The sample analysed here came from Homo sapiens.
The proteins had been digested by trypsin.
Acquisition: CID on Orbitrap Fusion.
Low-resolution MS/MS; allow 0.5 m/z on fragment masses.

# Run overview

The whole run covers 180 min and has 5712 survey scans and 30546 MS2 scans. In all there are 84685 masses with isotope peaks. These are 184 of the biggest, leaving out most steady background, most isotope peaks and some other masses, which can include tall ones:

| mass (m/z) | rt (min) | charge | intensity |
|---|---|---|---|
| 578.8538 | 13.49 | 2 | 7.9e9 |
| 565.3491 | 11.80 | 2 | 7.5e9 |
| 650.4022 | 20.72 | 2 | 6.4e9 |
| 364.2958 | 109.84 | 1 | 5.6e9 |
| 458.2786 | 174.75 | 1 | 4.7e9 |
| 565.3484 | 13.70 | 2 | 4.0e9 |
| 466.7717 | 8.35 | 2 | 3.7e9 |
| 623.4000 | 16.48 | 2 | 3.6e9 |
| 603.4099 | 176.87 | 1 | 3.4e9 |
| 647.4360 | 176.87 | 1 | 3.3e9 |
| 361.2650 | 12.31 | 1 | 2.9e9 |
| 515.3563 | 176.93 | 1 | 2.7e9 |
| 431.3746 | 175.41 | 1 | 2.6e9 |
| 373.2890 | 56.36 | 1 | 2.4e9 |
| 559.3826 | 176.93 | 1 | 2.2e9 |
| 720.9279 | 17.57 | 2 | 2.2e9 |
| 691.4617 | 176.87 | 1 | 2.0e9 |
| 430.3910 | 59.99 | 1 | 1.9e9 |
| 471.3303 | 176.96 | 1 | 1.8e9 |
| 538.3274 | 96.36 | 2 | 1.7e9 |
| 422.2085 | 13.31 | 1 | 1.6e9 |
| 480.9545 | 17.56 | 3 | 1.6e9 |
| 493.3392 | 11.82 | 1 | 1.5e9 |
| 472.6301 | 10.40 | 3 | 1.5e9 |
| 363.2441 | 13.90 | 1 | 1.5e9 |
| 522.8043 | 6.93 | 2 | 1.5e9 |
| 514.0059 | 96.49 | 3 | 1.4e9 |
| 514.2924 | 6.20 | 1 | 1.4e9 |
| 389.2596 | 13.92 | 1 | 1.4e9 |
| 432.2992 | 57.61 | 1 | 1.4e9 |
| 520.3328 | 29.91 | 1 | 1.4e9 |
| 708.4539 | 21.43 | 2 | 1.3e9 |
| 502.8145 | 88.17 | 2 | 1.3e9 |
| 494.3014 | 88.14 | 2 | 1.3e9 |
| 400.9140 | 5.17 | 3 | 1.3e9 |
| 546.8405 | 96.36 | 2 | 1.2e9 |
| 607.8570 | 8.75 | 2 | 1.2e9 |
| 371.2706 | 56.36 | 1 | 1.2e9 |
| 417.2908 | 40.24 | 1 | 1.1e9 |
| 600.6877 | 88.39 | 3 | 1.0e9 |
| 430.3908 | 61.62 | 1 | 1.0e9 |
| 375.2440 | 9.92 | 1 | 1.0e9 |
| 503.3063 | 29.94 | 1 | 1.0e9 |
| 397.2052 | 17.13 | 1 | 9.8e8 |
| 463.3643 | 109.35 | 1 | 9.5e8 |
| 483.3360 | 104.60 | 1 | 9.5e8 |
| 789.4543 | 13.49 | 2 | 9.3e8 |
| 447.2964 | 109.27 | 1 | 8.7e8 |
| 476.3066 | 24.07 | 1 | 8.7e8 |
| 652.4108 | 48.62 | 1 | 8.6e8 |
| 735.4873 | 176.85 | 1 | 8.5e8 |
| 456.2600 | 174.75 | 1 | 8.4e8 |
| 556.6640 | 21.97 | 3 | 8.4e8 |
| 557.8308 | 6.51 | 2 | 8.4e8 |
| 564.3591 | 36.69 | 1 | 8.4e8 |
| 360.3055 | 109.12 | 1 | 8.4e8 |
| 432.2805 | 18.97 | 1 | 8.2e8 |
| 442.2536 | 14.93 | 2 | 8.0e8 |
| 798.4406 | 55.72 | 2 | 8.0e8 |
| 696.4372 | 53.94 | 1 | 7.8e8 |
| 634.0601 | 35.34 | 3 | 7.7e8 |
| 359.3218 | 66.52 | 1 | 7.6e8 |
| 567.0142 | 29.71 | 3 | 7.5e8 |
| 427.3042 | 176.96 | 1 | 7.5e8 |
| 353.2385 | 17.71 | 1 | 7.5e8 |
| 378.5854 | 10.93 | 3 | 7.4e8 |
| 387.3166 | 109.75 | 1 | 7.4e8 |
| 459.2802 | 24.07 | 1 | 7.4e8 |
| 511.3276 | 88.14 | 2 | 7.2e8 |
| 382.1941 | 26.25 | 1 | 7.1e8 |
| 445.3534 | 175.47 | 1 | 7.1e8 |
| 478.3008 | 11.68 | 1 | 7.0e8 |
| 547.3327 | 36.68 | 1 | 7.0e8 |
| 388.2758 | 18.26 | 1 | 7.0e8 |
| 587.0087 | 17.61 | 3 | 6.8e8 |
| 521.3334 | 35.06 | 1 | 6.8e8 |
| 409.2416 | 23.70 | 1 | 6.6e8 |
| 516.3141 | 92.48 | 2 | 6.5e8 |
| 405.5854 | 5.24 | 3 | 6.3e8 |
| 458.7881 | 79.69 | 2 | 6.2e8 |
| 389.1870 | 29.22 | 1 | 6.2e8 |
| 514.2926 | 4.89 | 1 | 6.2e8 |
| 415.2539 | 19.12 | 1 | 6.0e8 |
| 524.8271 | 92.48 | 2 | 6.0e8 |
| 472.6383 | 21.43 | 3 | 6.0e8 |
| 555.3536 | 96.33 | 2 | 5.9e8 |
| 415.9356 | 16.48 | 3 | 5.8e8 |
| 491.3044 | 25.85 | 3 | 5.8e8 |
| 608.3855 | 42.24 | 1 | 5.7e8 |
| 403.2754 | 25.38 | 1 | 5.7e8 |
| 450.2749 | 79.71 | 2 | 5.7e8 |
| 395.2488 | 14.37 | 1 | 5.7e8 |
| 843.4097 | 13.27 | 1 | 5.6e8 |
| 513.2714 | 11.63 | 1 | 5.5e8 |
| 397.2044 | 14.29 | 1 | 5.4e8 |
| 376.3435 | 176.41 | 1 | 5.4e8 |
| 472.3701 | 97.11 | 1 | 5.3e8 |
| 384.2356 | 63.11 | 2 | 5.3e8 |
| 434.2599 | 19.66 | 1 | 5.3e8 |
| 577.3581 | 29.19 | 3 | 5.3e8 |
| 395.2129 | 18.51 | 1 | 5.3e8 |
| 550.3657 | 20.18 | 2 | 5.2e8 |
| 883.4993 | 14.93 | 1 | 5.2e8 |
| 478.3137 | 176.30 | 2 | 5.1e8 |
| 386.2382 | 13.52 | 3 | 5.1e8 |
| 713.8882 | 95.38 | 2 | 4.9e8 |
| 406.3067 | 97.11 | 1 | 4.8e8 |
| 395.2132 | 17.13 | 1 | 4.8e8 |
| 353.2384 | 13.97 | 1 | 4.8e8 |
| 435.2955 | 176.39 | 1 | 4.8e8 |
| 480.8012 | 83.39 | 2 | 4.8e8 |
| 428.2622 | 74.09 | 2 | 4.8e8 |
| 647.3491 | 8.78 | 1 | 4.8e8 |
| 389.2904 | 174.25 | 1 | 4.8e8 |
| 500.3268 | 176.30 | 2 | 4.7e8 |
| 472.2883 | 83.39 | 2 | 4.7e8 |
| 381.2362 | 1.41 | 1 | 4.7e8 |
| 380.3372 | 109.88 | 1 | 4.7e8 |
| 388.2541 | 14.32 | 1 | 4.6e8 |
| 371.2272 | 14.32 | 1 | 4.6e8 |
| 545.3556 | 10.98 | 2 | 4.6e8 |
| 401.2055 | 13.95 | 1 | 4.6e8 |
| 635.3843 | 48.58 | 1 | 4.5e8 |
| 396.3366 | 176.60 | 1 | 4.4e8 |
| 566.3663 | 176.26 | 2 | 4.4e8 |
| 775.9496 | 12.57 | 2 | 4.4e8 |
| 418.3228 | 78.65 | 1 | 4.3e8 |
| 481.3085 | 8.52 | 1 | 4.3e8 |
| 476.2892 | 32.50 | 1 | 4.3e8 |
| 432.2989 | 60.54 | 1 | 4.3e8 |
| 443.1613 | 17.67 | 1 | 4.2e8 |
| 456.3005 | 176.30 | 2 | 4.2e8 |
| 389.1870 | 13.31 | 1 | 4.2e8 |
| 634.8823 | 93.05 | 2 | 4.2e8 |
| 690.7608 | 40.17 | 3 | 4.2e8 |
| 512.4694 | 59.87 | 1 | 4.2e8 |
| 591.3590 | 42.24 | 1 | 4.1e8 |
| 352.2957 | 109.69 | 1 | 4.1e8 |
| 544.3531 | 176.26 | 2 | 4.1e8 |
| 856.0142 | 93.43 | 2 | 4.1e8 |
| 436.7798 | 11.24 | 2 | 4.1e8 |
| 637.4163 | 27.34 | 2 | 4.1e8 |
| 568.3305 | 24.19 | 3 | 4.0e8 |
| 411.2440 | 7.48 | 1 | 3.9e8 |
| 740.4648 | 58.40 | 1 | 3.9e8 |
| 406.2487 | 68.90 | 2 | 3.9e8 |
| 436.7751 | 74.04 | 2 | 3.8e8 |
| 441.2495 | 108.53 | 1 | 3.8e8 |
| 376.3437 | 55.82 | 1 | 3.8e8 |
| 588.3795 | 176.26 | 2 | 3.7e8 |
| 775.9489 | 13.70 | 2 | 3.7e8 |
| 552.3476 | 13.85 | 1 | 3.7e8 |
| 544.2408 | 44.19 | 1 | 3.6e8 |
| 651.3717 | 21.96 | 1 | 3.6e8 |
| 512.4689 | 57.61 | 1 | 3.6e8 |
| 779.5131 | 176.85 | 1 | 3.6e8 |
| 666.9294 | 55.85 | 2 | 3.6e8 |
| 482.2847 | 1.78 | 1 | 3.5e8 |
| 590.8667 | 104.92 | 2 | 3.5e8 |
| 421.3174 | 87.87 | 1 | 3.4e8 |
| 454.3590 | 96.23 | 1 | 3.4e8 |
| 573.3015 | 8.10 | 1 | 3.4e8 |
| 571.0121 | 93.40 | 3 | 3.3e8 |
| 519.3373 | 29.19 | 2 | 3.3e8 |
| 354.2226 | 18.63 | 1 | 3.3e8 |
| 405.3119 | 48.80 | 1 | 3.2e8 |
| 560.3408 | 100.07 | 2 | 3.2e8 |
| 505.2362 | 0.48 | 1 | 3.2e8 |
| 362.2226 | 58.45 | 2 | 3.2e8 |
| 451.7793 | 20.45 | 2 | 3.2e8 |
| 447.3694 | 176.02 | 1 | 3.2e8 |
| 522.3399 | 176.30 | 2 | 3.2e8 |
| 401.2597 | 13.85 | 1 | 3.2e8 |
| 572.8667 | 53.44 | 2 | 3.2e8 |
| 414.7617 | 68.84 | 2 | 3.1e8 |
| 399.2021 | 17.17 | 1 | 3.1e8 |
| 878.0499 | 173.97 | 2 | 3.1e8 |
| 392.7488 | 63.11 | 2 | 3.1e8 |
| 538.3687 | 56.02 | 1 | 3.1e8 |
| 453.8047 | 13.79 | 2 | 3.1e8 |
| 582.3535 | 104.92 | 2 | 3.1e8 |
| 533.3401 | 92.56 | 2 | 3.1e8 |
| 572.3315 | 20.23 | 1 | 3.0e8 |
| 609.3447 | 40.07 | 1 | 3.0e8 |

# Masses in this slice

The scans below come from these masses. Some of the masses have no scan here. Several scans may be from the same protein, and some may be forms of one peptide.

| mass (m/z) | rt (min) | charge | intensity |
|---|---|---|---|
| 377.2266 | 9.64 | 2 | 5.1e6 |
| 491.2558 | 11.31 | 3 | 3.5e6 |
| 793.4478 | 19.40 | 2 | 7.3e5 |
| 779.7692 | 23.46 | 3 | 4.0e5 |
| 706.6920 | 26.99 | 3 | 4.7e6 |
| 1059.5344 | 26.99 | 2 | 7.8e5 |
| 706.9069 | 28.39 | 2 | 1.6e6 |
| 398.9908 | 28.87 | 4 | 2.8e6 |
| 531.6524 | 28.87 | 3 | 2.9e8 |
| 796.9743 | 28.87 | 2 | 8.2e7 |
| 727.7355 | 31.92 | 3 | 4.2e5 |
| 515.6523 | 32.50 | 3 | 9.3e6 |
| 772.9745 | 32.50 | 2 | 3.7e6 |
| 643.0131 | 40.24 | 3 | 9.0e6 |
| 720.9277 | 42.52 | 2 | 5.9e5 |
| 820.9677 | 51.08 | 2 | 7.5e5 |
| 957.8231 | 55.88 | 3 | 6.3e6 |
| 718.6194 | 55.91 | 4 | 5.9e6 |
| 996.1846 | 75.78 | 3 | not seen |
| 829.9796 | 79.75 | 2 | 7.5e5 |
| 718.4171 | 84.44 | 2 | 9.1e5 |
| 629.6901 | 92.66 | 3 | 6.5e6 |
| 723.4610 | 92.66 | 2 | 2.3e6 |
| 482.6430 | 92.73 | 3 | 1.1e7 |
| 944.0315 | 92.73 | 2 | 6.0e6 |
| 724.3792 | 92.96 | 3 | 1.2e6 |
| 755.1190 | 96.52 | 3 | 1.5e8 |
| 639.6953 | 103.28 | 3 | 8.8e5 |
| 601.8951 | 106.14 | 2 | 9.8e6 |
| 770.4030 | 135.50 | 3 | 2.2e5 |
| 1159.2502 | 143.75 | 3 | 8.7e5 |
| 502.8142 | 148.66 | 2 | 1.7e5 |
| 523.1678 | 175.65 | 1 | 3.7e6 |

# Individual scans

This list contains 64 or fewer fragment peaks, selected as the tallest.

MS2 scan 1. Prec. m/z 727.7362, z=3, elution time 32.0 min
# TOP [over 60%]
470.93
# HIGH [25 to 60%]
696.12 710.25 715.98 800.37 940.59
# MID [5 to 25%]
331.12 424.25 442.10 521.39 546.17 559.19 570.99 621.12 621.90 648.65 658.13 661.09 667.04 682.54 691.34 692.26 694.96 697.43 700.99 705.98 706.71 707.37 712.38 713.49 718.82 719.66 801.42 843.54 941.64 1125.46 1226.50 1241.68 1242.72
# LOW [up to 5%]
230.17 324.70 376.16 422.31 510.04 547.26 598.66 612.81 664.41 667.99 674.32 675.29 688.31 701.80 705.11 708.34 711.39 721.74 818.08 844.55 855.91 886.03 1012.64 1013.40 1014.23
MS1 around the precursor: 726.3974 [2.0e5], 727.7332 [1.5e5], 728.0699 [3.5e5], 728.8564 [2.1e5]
Best hit: (+229.16)-QSNVAAPGDATPPAEK(+42.01)K(+229.16)
ID confidence: confident
Explained peaks:
  376.16 y1
  422.31 y5²⁺
  470.93 y6²⁺
  521.39 y7²⁺
  559.19 b3
  570.99 b10²⁺
  621.12 b11²⁺
  661.09 b12-H2O²⁺
  682.54 y11-H2O²⁺
  691.34 y11²⁺
  712.38 b5-NH3
  800.37 b6
  801.42 b6+i
  843.54 y5
  844.55 y5+i
  940.59 y6
  941.64 y6+i
  1241.68 b11
  1242.72 b11+i

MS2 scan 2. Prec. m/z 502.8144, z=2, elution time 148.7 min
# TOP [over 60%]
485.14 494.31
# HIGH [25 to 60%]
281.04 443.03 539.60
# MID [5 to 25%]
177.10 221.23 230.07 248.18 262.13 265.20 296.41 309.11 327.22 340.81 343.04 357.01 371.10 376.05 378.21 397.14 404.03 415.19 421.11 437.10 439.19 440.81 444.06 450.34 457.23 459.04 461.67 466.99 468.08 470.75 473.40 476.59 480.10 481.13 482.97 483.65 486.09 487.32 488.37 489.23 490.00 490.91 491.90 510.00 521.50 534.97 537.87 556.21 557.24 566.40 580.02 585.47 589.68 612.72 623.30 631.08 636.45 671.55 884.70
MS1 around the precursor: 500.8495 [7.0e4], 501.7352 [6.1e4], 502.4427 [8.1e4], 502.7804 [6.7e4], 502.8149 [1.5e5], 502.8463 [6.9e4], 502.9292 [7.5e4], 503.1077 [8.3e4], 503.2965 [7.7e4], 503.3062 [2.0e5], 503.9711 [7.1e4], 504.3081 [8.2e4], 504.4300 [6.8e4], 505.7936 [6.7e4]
Best hit: none found

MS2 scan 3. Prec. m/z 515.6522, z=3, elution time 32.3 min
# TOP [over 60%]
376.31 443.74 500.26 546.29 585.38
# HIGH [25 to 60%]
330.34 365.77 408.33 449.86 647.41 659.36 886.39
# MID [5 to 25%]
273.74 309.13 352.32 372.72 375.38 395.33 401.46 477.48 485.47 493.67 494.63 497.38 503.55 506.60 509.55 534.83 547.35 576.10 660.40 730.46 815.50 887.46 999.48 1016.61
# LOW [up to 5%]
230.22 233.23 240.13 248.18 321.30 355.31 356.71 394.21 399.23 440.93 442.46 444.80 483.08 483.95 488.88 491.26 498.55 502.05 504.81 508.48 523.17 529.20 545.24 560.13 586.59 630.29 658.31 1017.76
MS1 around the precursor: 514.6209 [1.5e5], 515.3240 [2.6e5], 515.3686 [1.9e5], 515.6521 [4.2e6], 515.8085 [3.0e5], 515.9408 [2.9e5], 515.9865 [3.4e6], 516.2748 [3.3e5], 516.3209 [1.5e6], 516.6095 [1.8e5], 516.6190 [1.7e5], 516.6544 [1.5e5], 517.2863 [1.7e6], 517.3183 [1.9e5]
Best hit: (+229.16)-TSTGAPAAIK(+42.01)K(+229.16)
ID confidence: confident
Explained peaks:
  273.74 y2²⁺
  330.34 y3²⁺
  365.77 y4²⁺
  372.72 b6²⁺
  376.31 y1
  401.46 y5²⁺
  408.33 b7²⁺
  443.74 b8²⁺
  449.86 y6²⁺
  485.47 y7²⁺
  500.26 b9²⁺
  546.29 y2
  547.35 y2+i
  585.38 b10²⁺
  647.41 b5
  659.36 y3
  660.40 y3+i
  730.46 y4
  815.50 b7
  886.39 b8
  887.46 b8+i
  999.48 b9

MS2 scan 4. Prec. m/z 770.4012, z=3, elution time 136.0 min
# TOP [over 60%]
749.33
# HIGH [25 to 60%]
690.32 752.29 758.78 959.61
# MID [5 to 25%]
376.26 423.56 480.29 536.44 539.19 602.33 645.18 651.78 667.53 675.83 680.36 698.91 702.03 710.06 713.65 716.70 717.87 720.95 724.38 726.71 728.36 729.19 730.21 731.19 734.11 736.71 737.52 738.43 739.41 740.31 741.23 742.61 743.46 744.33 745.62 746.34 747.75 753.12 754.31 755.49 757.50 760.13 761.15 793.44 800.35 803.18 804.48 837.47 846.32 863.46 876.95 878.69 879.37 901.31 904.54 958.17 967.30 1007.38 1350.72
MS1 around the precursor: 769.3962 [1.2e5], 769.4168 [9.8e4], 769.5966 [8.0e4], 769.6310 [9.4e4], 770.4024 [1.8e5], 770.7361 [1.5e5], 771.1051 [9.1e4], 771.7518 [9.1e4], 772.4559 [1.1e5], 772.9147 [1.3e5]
Best hit: (+229.16)-AFVGNQLPFVGFTYYSNR
ID confidence: fairly confident
Explained peaks:
  376.26 y3
  539.19 y4
  602.33 b9²⁺
  651.78 b10²⁺
  675.83 y11²⁺
  680.36 b11²⁺
  690.32 a5
  754.31 b12²⁺
  803.18 y6
  804.48 b13²⁺
  846.32 b6
  876.95 b14-H2O²⁺
  959.61 b7
  1007.38 y8
  1350.72 y11

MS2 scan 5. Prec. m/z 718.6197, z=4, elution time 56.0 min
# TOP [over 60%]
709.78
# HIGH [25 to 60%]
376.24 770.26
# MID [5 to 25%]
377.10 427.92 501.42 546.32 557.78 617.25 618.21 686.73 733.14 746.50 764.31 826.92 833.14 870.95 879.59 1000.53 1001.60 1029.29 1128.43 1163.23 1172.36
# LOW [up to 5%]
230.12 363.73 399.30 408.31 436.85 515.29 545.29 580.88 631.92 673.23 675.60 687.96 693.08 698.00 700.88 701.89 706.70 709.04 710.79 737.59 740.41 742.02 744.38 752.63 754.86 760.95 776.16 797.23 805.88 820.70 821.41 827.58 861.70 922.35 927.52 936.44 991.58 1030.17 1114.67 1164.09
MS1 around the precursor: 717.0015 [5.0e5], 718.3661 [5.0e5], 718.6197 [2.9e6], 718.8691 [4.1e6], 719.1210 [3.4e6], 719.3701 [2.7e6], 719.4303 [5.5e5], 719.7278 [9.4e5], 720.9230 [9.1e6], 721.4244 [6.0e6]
Best hit: (+229.16)-DQVTAQEIFQDNHEDGPTAK(+42.01)K(+229.16)
ID confidence: confident
Explained peaks:
  376.24 y1
  377.10 y1+i
  501.42 b7²⁺
  546.32 y2
  557.78 b8²⁺
  617.25 y3
  673.23 b4
  742.02 y11²⁺
  744.38 b5
  805.88 y12²⁺
  833.14 b20³⁺
  879.59 y13²⁺
  1000.53 b15²⁺ or y15²⁺
  1029.29 b16²⁺
  1114.67 b8

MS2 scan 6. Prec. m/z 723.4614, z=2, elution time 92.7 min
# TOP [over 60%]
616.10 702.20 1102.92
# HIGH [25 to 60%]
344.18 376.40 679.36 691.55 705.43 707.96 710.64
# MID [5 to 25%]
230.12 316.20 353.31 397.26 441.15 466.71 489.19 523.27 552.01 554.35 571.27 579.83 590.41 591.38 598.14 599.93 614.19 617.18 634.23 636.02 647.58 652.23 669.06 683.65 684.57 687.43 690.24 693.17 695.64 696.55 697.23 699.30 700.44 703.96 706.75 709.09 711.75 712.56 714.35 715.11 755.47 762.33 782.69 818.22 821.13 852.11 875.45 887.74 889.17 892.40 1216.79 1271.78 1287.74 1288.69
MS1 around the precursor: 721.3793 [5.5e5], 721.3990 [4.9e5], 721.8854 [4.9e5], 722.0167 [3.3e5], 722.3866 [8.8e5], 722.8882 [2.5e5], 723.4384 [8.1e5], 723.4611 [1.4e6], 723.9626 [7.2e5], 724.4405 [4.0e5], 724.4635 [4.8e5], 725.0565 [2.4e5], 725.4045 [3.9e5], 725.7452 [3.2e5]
Best hit: (+229.16)-NPIHAIGLLIR
ID confidence: confident
Explained peaks:
  316.20 a1
  344.18 b1
  441.15 b2
  552.01 y10²⁺
  554.35 b3
  571.27 y5
  684.57 y6
  691.55 b4
  714.35 prec-H2O²⁺
  755.47 y7
  762.33 b5
  875.45 b6
  892.40 y8
  1102.92 y10
  1271.78 b10

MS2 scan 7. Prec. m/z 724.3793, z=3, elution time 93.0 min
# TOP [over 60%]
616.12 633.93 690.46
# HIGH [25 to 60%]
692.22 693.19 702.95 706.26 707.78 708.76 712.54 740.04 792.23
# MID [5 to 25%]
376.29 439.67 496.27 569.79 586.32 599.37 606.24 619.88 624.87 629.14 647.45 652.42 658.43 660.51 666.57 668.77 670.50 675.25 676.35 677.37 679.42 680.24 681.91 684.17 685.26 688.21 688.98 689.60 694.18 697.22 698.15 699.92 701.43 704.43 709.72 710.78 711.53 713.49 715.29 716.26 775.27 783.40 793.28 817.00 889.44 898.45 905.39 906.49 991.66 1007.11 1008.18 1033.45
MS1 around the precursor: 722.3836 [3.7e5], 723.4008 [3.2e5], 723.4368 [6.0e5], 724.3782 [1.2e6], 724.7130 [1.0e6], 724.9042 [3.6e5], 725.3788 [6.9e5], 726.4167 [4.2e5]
Best hit: (+229.16)-RGQFC(+57.02)IFQLVSTESNR
ID confidence: confident
Explained peaks:
  376.29 y3
  439.67 b5²⁺
  496.27 b6²⁺
  569.79 b7²⁺
  606.24 y5
  624.87 b8-H2O²⁺
  633.93 b8²⁺
  647.45 y11²⁺
  675.25 y6-H2O
  690.46 b9²⁺
  693.19 y6
  694.18 y6+i
  740.04 b10²⁺
  775.27 y7-NH3
  783.40 b11²⁺
  792.23 y7
  793.28 y7+i
  889.44 b13-H2O²⁺
  898.45 b13²⁺
  905.39 y8
  906.49 y8+i
  991.66 b6
  1033.45 y9

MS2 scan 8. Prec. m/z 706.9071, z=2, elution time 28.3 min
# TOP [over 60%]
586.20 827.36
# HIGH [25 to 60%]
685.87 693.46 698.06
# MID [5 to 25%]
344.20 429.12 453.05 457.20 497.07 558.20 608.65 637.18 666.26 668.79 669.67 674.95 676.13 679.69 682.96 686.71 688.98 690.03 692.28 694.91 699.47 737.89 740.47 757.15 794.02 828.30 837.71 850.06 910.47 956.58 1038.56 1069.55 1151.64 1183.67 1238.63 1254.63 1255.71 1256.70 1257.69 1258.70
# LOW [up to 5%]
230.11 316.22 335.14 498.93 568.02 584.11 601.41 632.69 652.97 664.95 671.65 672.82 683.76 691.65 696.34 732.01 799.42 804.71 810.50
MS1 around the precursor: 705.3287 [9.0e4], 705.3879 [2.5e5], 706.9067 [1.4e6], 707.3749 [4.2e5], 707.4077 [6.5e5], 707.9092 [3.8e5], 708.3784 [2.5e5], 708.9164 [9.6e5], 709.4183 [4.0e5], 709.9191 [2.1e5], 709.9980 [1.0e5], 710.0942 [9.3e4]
Best hit: (+229.16)-NLEPGK(+42.01)QISR
ID confidence: confident
Explained peaks:
  316.22 a1
  344.20 b1
  429.12 a2
  457.20 b2
  558.20 a3
  586.20 b3
  666.26 b4-NH3
  698.06 prec-H2O²⁺
  740.47 b5
  827.36 y7
  828.30 y7+i
  910.47 b6
  956.58 y8
  1038.56 b7
  1069.55 y9
  1151.64 b8
  1238.63 b9

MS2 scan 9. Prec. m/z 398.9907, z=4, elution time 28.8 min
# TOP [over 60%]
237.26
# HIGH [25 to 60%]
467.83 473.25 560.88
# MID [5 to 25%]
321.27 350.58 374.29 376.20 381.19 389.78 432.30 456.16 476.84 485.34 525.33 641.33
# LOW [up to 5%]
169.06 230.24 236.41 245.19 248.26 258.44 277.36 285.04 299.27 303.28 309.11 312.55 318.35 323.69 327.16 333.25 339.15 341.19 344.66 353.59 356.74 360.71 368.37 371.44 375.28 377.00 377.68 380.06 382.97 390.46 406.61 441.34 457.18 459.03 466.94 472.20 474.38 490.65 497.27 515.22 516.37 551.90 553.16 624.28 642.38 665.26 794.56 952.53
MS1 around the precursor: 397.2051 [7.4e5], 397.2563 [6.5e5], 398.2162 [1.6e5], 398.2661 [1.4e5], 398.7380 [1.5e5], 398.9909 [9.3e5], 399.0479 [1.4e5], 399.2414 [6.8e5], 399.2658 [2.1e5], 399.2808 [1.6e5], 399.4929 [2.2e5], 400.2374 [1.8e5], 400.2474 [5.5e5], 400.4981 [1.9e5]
Best hit: (+229.16)-PEPAK(+42.01)SAPAPK(+229.16)
ID confidence: confident
Explained peaks:
  237.26 y2²⁺
  299.27 a1
  321.27 y4²⁺
  327.16 b1
  356.74 y5²⁺
  376.20 y1
  441.34 b6²⁺
  456.16 b2
  457.18 b2+i
  467.83 b7-H2O²⁺
  473.25 y2
  474.38 y2+i
  476.84 b7²⁺
  485.34 y7²⁺
  525.33 b8²⁺ or a3
  560.88 b9²⁺
  641.33 y4
  642.38 y4+i

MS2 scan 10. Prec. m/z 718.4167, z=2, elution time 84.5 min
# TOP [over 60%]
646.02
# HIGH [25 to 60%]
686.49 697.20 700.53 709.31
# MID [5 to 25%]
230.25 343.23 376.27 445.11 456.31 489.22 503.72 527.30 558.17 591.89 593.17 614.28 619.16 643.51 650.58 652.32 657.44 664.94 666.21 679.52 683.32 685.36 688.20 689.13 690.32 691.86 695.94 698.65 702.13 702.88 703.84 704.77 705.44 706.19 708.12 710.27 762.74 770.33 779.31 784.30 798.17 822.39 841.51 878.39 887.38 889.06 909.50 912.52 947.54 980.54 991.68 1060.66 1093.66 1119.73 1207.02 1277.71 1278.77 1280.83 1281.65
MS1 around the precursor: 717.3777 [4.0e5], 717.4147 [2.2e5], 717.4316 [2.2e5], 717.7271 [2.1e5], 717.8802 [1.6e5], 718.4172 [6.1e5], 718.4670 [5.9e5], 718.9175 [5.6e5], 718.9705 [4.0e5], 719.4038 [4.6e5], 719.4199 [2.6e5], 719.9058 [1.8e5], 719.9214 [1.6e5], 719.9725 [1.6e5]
Best hit: (+229.16)-SQIVIAAWYR
ID confidence: fairly confident
Explained peaks:
  445.11 b2
  558.17 b3
  657.44 b4
  666.21 y5
  709.31 prec-H2O²⁺
  770.33 b5
  779.31 y6
  841.51 b6
  878.39 y7
  912.52 b7
  991.68 y8
  1119.73 y9

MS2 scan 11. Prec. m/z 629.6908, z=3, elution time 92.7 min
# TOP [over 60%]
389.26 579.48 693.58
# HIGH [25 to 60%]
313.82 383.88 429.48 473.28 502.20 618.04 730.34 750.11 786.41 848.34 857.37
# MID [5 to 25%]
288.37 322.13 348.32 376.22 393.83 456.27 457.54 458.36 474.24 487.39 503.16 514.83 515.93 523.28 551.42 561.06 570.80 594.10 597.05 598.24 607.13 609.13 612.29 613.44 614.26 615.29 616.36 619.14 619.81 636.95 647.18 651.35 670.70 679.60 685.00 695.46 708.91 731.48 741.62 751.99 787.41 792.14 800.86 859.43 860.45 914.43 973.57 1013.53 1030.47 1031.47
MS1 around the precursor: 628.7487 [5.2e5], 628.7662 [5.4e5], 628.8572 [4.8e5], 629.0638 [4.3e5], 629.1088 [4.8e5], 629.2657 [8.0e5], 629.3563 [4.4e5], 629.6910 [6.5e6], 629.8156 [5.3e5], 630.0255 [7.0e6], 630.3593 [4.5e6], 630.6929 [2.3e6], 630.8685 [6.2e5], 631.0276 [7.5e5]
Best hit: (+229.16)-ILK(+42.01)C(+57.02)AGNEDIITLR
ID confidence: confident
Explained peaks:
  313.82 b3²⁺
  389.26 y3
  393.83 b4²⁺
  456.27 b2
  487.39 y8²⁺
  502.20 y4
  503.16 y4+i
  514.83 b7²⁺
  551.42 y10²⁺
  579.48 b8²⁺
  615.29 y5
  616.36 y5+i
  636.95 b9²⁺
  693.58 b10²⁺
  730.34 y6
  731.48 y6+i
  750.11 b11²⁺
  786.41 b4
  800.86 b12²⁺
  857.37 b5 or b13²⁺
  859.43 y7
  860.45 y7+i
  914.43 b6
  973.57 y8
  1030.47 y9
  1031.47 y9+i

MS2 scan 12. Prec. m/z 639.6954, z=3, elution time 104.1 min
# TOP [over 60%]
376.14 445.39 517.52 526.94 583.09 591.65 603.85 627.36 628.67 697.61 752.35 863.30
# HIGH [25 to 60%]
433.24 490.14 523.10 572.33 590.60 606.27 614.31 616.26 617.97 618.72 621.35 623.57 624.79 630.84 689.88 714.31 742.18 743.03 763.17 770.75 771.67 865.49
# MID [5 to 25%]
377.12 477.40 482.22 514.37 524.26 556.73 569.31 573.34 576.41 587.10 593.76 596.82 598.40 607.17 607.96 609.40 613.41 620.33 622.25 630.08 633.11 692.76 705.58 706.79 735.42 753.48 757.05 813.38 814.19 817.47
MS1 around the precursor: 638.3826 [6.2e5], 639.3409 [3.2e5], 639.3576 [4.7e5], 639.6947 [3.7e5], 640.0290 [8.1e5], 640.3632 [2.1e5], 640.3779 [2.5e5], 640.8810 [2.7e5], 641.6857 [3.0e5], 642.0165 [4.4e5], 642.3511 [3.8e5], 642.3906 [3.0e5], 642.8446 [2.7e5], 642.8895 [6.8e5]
Best hit: (+229.16)-LFYVHYIDFNK(+229.16)
ID confidence: fairly confident
Explained peaks:
  376.14 y1
  377.12 y1+i
  433.24 y5²⁺
  445.39 b5²⁺
  490.14 y2 or b2
  526.94 b6²⁺
  583.09 y7²⁺ or b7²⁺
  620.33 y3-NH3
  633.11 y8²⁺
  714.31 y9²⁺ or b9²⁺
  752.35 y4 or b4
  771.67 b10²⁺
  865.49 y5

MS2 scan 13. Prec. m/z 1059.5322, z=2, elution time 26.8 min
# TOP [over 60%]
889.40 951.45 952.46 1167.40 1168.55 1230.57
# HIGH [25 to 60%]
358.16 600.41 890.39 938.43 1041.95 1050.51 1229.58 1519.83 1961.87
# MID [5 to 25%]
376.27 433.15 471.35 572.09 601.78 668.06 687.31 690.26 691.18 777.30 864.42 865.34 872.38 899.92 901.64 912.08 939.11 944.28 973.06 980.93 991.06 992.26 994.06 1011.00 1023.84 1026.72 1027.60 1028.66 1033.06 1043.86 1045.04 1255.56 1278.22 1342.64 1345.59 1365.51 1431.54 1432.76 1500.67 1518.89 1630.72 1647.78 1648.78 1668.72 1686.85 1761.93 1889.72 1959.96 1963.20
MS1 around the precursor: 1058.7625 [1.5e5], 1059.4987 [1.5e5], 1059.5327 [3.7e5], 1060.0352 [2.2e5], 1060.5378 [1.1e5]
Best hit: (+229.16)-QIESSDYDSSSSK(+42.01)GK(+229.16)
ID confidence: confident
Explained peaks:
  358.16 b1
  376.27 y1
  433.15 y2
  471.35 b2
  600.41 b3
  687.31 b4
  690.26 y4
  777.30 y5
  864.42 y6
  872.38 b6-NH3
  889.40 b6
  890.39 b6+i
  951.45 y7
  1050.51 prec-H2O²⁺
  1167.40 b8
  1229.58 y9
  1431.54 y11
  1500.67 y12-H2O
  1630.72 y13-NH3
  1647.78 y13
  1648.78 y13+i
  1668.72 b13-NH3

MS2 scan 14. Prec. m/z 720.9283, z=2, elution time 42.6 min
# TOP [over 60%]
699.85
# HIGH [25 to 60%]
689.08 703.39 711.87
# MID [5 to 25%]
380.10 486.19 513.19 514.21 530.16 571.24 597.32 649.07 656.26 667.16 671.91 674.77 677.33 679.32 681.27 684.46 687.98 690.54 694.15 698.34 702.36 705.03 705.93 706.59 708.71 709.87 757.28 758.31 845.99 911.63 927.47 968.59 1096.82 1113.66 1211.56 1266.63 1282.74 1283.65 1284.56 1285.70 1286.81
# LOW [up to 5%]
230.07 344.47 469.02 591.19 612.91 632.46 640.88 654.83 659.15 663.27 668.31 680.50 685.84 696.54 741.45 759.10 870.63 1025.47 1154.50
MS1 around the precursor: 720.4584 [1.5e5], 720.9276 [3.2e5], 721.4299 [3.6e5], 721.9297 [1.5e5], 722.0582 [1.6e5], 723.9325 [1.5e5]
Best hit: unknown

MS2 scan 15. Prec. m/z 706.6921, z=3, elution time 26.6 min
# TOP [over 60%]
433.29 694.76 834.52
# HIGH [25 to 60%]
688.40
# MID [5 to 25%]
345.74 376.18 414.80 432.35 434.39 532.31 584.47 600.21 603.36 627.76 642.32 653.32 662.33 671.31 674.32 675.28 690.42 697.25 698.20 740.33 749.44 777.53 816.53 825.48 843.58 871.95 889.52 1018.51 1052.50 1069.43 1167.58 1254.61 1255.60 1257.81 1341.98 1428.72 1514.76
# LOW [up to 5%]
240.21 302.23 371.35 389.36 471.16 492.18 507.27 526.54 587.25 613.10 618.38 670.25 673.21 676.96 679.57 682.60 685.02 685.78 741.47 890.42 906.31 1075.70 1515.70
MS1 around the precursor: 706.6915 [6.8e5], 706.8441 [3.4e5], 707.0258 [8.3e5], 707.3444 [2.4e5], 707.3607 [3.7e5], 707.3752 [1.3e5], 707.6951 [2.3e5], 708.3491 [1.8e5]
Same neutral mass as scan 13, at another charge and at about the same time. The peaks in common include that scan's b2, b3, b6, b8, y1, y2, y4 and y5.
Best hit: (+229.16)-QIESSDYDSSSSK(+42.01)GK(+229.16)
ID confidence: confident
Explained peaks:
  302.23 y3²⁺
  345.74 y4²⁺
  376.18 y1
  389.36 y5²⁺
  433.29 y2
  434.39 y2+i
  471.16 b2
  584.47 b8²⁺
  600.21 b3
  603.36 y3
  627.76 b9²⁺
  662.33 b10-H2O²⁺
  671.31 b10²⁺
  690.42 y4
  749.44 b12-H2O²⁺
  777.53 y5
  834.52 b13-H2O²⁺
  843.58 b13²⁺
  871.95 b14²⁺ or y14-H2O²⁺
  889.52 b6
  890.42 b6+i
  1052.50 b7
  1167.58 b8
  1254.61 b9
  1255.60 b9+i
  1428.72 b11
  1515.70 b12

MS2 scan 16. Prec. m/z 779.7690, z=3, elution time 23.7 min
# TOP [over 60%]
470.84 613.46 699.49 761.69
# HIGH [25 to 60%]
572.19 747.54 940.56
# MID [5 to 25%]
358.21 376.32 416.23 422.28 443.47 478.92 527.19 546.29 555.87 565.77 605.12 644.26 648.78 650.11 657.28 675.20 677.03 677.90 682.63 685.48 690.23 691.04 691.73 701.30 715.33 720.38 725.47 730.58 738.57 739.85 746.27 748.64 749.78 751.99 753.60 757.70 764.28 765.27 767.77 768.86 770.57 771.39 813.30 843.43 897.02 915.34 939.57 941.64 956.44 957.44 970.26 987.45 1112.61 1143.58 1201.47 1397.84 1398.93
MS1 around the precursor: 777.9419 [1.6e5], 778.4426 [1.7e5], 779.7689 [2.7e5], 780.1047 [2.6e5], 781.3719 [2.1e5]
Relative to scan 1, this peptide measures about 156.10 Da heavier. The peaks in common include that scan's y1, y5, y5²⁺, y6, y6²⁺ and y11²⁺. Shifted by that mass, divided by the ion's charge: scan 1's b3 to 715.33 (b4 here), b6 to 956.44 (b7 here), b10²⁺ to 648.78 (b11²⁺ here), b11 to 1397.84 (b12 here), b11²⁺ to 699.49 (b12²⁺ here).
Best hit: (+229.16)-RQSNVAAPGDATPPAEK(+42.01)K(+229.16)
ID confidence: confident
Explained peaks:
  376.32 y1
  422.28 y5²⁺
  443.47 b6²⁺
  470.84 y6²⁺
  478.92 b7²⁺
  527.19 b8²⁺
  546.29 y2
  555.87 b9²⁺
  613.46 b10²⁺
  648.78 b11²⁺
  657.28 y3-H2O
  675.20 y3
  691.73 y11²⁺
  699.49 b12²⁺
  715.33 b4
  746.27 y4
  747.54 b13²⁺
  843.43 y5
  939.57 b7-NH3
  940.56 y6
  941.64 y6+i
  956.44 b7
  957.44 b7+i
  1112.61 y8
  1397.84 b12
  1398.93 b12+i

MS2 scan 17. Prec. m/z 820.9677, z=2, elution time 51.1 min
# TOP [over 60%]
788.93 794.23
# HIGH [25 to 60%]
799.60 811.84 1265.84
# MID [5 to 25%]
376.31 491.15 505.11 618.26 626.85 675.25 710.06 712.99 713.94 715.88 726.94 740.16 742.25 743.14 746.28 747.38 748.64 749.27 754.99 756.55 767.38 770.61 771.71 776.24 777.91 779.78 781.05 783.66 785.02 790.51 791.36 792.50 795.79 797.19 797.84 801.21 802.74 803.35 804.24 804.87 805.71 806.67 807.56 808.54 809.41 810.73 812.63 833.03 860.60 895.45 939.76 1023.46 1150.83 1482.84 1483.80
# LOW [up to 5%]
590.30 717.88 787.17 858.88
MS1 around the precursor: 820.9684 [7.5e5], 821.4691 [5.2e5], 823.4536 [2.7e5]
Best hit: (+229.16)-STSIQSFK(+42.01)DK(+229.16)
ID confidence: confident
Explained peaks:
  376.31 y1
  491.15 y2
  505.11 b3
  590.30 a4
  618.26 b4
  746.28 b5
  747.38 b5+i
  790.51 y4-H2O
  808.54 y4
  811.84 prec-H2O²⁺
  895.45 y5
  1023.46 y6
  1265.84 b9

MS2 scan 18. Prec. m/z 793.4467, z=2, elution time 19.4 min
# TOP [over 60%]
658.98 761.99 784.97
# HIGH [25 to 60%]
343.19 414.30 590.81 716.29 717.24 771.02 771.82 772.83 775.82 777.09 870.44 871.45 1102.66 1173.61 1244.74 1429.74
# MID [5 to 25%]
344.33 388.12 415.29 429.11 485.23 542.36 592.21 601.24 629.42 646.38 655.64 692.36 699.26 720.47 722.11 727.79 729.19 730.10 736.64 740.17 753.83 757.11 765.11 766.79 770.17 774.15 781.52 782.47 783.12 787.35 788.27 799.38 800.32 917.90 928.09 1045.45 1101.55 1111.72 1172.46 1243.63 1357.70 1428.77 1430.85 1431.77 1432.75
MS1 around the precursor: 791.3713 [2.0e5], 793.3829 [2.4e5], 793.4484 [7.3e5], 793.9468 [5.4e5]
Best hit: (+229.16)-LAAGSK(+42.01)APASAQSR
ID confidence: confident
Explained peaks:
  343.19 b1
  414.30 b2
  415.29 b2+i
  485.23 b3
  542.36 b4
  601.24 y6-H2O or a5
  629.42 b5
  699.26 y7-NH3
  716.29 y7
  787.35 y8
  799.38 b6
  870.44 b7
  1101.55 y11
  1172.46 y12
  1243.63 y13

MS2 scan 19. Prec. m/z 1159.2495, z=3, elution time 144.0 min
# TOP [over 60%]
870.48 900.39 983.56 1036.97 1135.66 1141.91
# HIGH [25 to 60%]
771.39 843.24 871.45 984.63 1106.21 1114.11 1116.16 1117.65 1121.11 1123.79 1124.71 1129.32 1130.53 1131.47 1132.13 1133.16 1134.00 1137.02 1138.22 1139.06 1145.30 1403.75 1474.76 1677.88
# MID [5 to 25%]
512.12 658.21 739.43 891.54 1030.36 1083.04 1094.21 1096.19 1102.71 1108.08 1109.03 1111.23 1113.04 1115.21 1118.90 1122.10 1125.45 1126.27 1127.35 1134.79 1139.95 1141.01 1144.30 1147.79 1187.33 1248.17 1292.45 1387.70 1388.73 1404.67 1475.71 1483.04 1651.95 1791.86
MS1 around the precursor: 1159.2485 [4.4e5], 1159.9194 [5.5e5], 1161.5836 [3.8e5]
Best hit: (+229.16)-DEIALVLFGTDGTDN(+0.98)PLSGGDQYQNITVHR
ID confidence: tentative
Next best: (+229.16)-DEIALVLFGTDGTDNPLSGGDQYQNITVHR at M+1 - doubtful; (+229.16)-DEIALVLFGTDGTDNPLSGGDQ(+0.98)YQNITVHR - doubtful
Explained peaks (best match):
  512.12 y4
  658.21 b4
  739.43 y6
  771.39 b5
  843.24 y15²⁺
  870.48 b6
  871.45 b6+i
  891.54 y16-H2O²⁺
  900.39 y16²⁺
  983.56 b7
  984.63 b7+i
  1036.97 y19²⁺
  1130.53 b8
  1145.30 y21²⁺
  1387.70 y12
  1388.73 y12+i
  1403.75 b11
  1404.67 b11+i
  1474.76 y13
  1475.71 y13+i
  1483.04 b26²⁺
  1791.86 b15

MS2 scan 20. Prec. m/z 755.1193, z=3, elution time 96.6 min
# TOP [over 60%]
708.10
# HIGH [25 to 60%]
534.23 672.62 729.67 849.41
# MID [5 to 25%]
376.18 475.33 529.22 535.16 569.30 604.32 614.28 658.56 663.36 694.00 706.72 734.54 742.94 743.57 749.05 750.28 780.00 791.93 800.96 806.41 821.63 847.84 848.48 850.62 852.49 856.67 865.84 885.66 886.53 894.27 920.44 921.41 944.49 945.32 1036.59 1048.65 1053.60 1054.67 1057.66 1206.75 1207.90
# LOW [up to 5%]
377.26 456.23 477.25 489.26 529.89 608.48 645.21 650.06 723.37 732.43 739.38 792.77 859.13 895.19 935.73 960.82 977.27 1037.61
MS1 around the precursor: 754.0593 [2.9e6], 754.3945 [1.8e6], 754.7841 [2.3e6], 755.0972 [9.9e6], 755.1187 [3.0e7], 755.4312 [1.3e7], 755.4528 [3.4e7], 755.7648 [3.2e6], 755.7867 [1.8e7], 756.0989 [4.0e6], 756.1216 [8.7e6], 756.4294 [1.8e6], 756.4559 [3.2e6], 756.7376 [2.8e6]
Best hit: (+229.16)-LLLPGELAK(+42.01)HAVSEGTK(+229.16)
ID confidence: confident
Explained peaks:
  376.18 y1
  377.26 y1+i
  456.23 b2
  477.25 y2
  529.22 y8²⁺
  534.23 y3
  535.16 y3+i
  569.30 b3
  614.28 y9²⁺
  645.21 y4-H2O
  672.62 b10²⁺
  706.72 y11²⁺
  708.10 b11²⁺
  723.37 b5
  750.28 y5
  791.93 b13-H2O²⁺
  800.96 b13²⁺
  847.84 y14²⁺
  849.41 y6
  852.49 b6
  856.67 b14-H2O²⁺
  865.84 b14²⁺
  920.44 y7
  921.41 y7+i
  944.49 b16²⁺
  1036.59 b8
  1037.61 b8+i
  1206.75 b9
  1207.90 b9+i

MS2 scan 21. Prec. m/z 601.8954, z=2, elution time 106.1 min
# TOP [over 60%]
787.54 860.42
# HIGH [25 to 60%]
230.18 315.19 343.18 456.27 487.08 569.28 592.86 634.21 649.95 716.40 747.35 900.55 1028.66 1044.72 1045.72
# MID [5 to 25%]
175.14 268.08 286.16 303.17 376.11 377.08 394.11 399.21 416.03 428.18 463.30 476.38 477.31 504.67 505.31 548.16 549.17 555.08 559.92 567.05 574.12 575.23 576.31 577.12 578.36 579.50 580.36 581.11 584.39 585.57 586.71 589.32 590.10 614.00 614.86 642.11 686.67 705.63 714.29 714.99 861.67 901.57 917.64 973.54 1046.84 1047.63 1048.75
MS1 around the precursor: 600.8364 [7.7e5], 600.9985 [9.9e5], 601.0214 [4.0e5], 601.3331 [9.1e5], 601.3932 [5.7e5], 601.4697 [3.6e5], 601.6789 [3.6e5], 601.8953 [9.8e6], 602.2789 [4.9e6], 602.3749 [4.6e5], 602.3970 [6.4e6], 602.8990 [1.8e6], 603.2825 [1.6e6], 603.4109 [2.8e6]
Best hit: (+229.16)-LLLFAIQR
ID confidence: confident
Explained peaks:
  175.14 y1
  286.16 y2-NH3
  303.17 y2
  315.19 a1
  343.18 b1
  399.21 y3-NH3
  416.03 y3
  428.18 a2
  456.27 b2
  487.08 y4
  569.28 b3
  592.86 prec-H2O²⁺
  634.21 y5
  716.40 b4
  747.35 y6
  787.54 b5
  860.42 y7
  900.55 b6
  901.57 b6+i
  1028.66 b7

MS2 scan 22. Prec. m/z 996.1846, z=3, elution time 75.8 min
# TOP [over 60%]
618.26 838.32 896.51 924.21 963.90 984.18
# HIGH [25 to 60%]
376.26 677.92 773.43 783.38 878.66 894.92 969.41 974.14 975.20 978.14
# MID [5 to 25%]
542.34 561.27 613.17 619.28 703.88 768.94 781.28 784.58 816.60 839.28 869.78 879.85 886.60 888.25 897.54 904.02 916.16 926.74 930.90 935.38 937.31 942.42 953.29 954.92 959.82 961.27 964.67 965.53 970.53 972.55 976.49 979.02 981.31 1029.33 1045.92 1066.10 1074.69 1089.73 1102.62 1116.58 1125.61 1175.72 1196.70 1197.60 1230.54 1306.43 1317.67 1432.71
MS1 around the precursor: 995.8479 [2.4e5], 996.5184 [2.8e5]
Best hit: no peptide assigned

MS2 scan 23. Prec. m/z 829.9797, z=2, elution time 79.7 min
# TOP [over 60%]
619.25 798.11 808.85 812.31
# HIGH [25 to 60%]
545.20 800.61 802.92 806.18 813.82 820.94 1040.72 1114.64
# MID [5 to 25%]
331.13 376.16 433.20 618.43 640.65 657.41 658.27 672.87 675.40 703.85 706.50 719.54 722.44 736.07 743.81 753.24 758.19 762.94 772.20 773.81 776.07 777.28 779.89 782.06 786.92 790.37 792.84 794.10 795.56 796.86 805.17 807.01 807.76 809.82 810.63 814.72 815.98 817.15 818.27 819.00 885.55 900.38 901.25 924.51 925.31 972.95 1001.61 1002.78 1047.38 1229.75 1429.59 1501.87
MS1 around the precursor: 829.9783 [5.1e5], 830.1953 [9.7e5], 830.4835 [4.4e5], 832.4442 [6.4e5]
Best hit: (+229.16)-TVDLK(+42.01)PDWGK(+229.16)
ID confidence: confident
Explained peaks:
  331.13 b1
  376.16 y1
  433.20 y2
  545.20 b3
  619.25 y3
  658.27 b4
  820.94 prec-H2O²⁺
  925.31 b6
  1001.61 y6
  1002.78 y6+i
  1040.72 b7
  1114.64 y7
  1229.75 y8

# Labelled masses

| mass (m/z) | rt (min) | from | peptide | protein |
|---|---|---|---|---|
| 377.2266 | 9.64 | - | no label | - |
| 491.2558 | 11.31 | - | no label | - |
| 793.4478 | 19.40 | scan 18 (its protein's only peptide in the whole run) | (+229.16)-LAAGSK(+42.01)APASAQSR | SREBF1 (rests on one peptide) |
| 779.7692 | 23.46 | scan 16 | (+229.16)-RQSNVAAPGDATPPAEK(+42.01)K(+229.16) | PPP1R10 |
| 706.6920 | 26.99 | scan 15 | (+229.16)-QIESSDYDSSSSK(+42.01)GK(+229.16) | ING4 |
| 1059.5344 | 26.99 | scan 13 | (+229.16)-QIESSDYDSSSSK(+42.01)GK(+229.16) | ING4 |
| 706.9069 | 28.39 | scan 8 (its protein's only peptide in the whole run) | (+229.16)-NLEPGK(+42.01)QISR | DAXX (rests on one peptide) |
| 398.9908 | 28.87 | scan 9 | (+229.16)-PEPAK(+42.01)SAPAPK(+229.16) | H2BC11 (or a close relative) |
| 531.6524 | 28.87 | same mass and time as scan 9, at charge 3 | (+229.16)-PEPAK(+42.01)SAPAPK(+229.16) | H2BC11 (or a close relative) |
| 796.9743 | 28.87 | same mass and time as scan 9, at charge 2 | (+229.16)-PEPAK(+42.01)SAPAPK(+229.16) | H2BC11 (or a close relative) |
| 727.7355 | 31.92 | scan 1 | (+229.16)-QSNVAAPGDATPPAEK(+42.01)K(+229.16) | PPP1R10 |
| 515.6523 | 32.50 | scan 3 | (+229.16)-TSTGAPAAIK(+42.01)K(+229.16) | CAPG |
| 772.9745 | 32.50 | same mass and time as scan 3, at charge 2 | (+229.16)-TSTGAPAAIK(+42.01)K(+229.16) | CAPG |
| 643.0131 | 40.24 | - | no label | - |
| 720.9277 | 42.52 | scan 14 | no label | - |
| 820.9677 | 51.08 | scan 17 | (+229.16)-STSIQSFK(+42.01)DK(+229.16) | PLS3 |
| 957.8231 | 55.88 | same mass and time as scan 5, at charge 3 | (+229.16)-DQVTAQEIFQDNHEDGPTAK(+42.01)K(+229.16) | XRCC5 |
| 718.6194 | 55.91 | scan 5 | (+229.16)-DQVTAQEIFQDNHEDGPTAK(+42.01)K(+229.16) | XRCC5 |
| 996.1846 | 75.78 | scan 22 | no label | - |
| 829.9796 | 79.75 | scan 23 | (+229.16)-TVDLK(+42.01)PDWGK(+229.16) | STIP1 |
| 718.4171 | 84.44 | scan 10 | (+229.16)-SQIVIAAWYR | MYO1B |
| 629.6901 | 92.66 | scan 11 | (+229.16)-ILK(+42.01)C(+57.02)AGNEDIITLR | PCNA |
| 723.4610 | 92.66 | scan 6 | (+229.16)-NPIHAIGLLIR | NUP160 |
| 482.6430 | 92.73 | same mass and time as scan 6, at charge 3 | (+229.16)-NPIHAIGLLIR | NUP160 |
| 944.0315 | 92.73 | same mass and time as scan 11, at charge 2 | (+229.16)-ILK(+42.01)C(+57.02)AGNEDIITLR | PCNA |
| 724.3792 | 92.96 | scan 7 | (+229.16)-RGQFC(+57.02)IFQLVSTESNR | NUP160 |
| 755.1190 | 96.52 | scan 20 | (+229.16)-LLLPGELAK(+42.01)HAVSEGTK(+229.16) | H2BC11 (or a close relative) |
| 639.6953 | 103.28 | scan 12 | (+229.16)-LFYVHYIDFNK(+229.16) | KAT5 |
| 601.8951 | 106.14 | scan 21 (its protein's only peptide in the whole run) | (+229.16)-LLLFAIQR | VPS53 (rests on one peptide) |
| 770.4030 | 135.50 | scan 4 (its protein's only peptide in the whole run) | (+229.16)-AFVGNQLPFVGFTYYSNR | ROCK1 (rests on one peptide) |
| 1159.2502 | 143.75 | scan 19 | (+229.16)-DEIALVLFGTDGTDN(+0.98)PLSGGDQYQNITVHR (modification uncertain) | XRCC5 |
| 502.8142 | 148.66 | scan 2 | no label | - |
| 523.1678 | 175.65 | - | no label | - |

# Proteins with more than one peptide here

- Scans 1 and 16: 2 peptides of Serine/threonine-protein phosphatase 1 regulatory subunit 10 (PPP1R10, Q96QC0). These scans cover residues 245-262 of its 940 residues.
- Scans 5 and 19: 2 peptides of X-ray repair cross-complementing protein 5 (XRCC5, P13010). These scans cover residues 52-81 and 546-566 of its 732 residues.
- Scans 6 and 7: 2 peptides of Nuclear pore complex protein Nup160 (NUP160, Q12769). These scans cover residues 365-380 and 667-677 of its 1436 residues.
- Scans 9 and 20: 2 peptides of Histone H2B type 1-J (H2BC11, P06899). These scans cover residues 2-12 and 101-117 of its 126 residues. Each could also come from a close relative.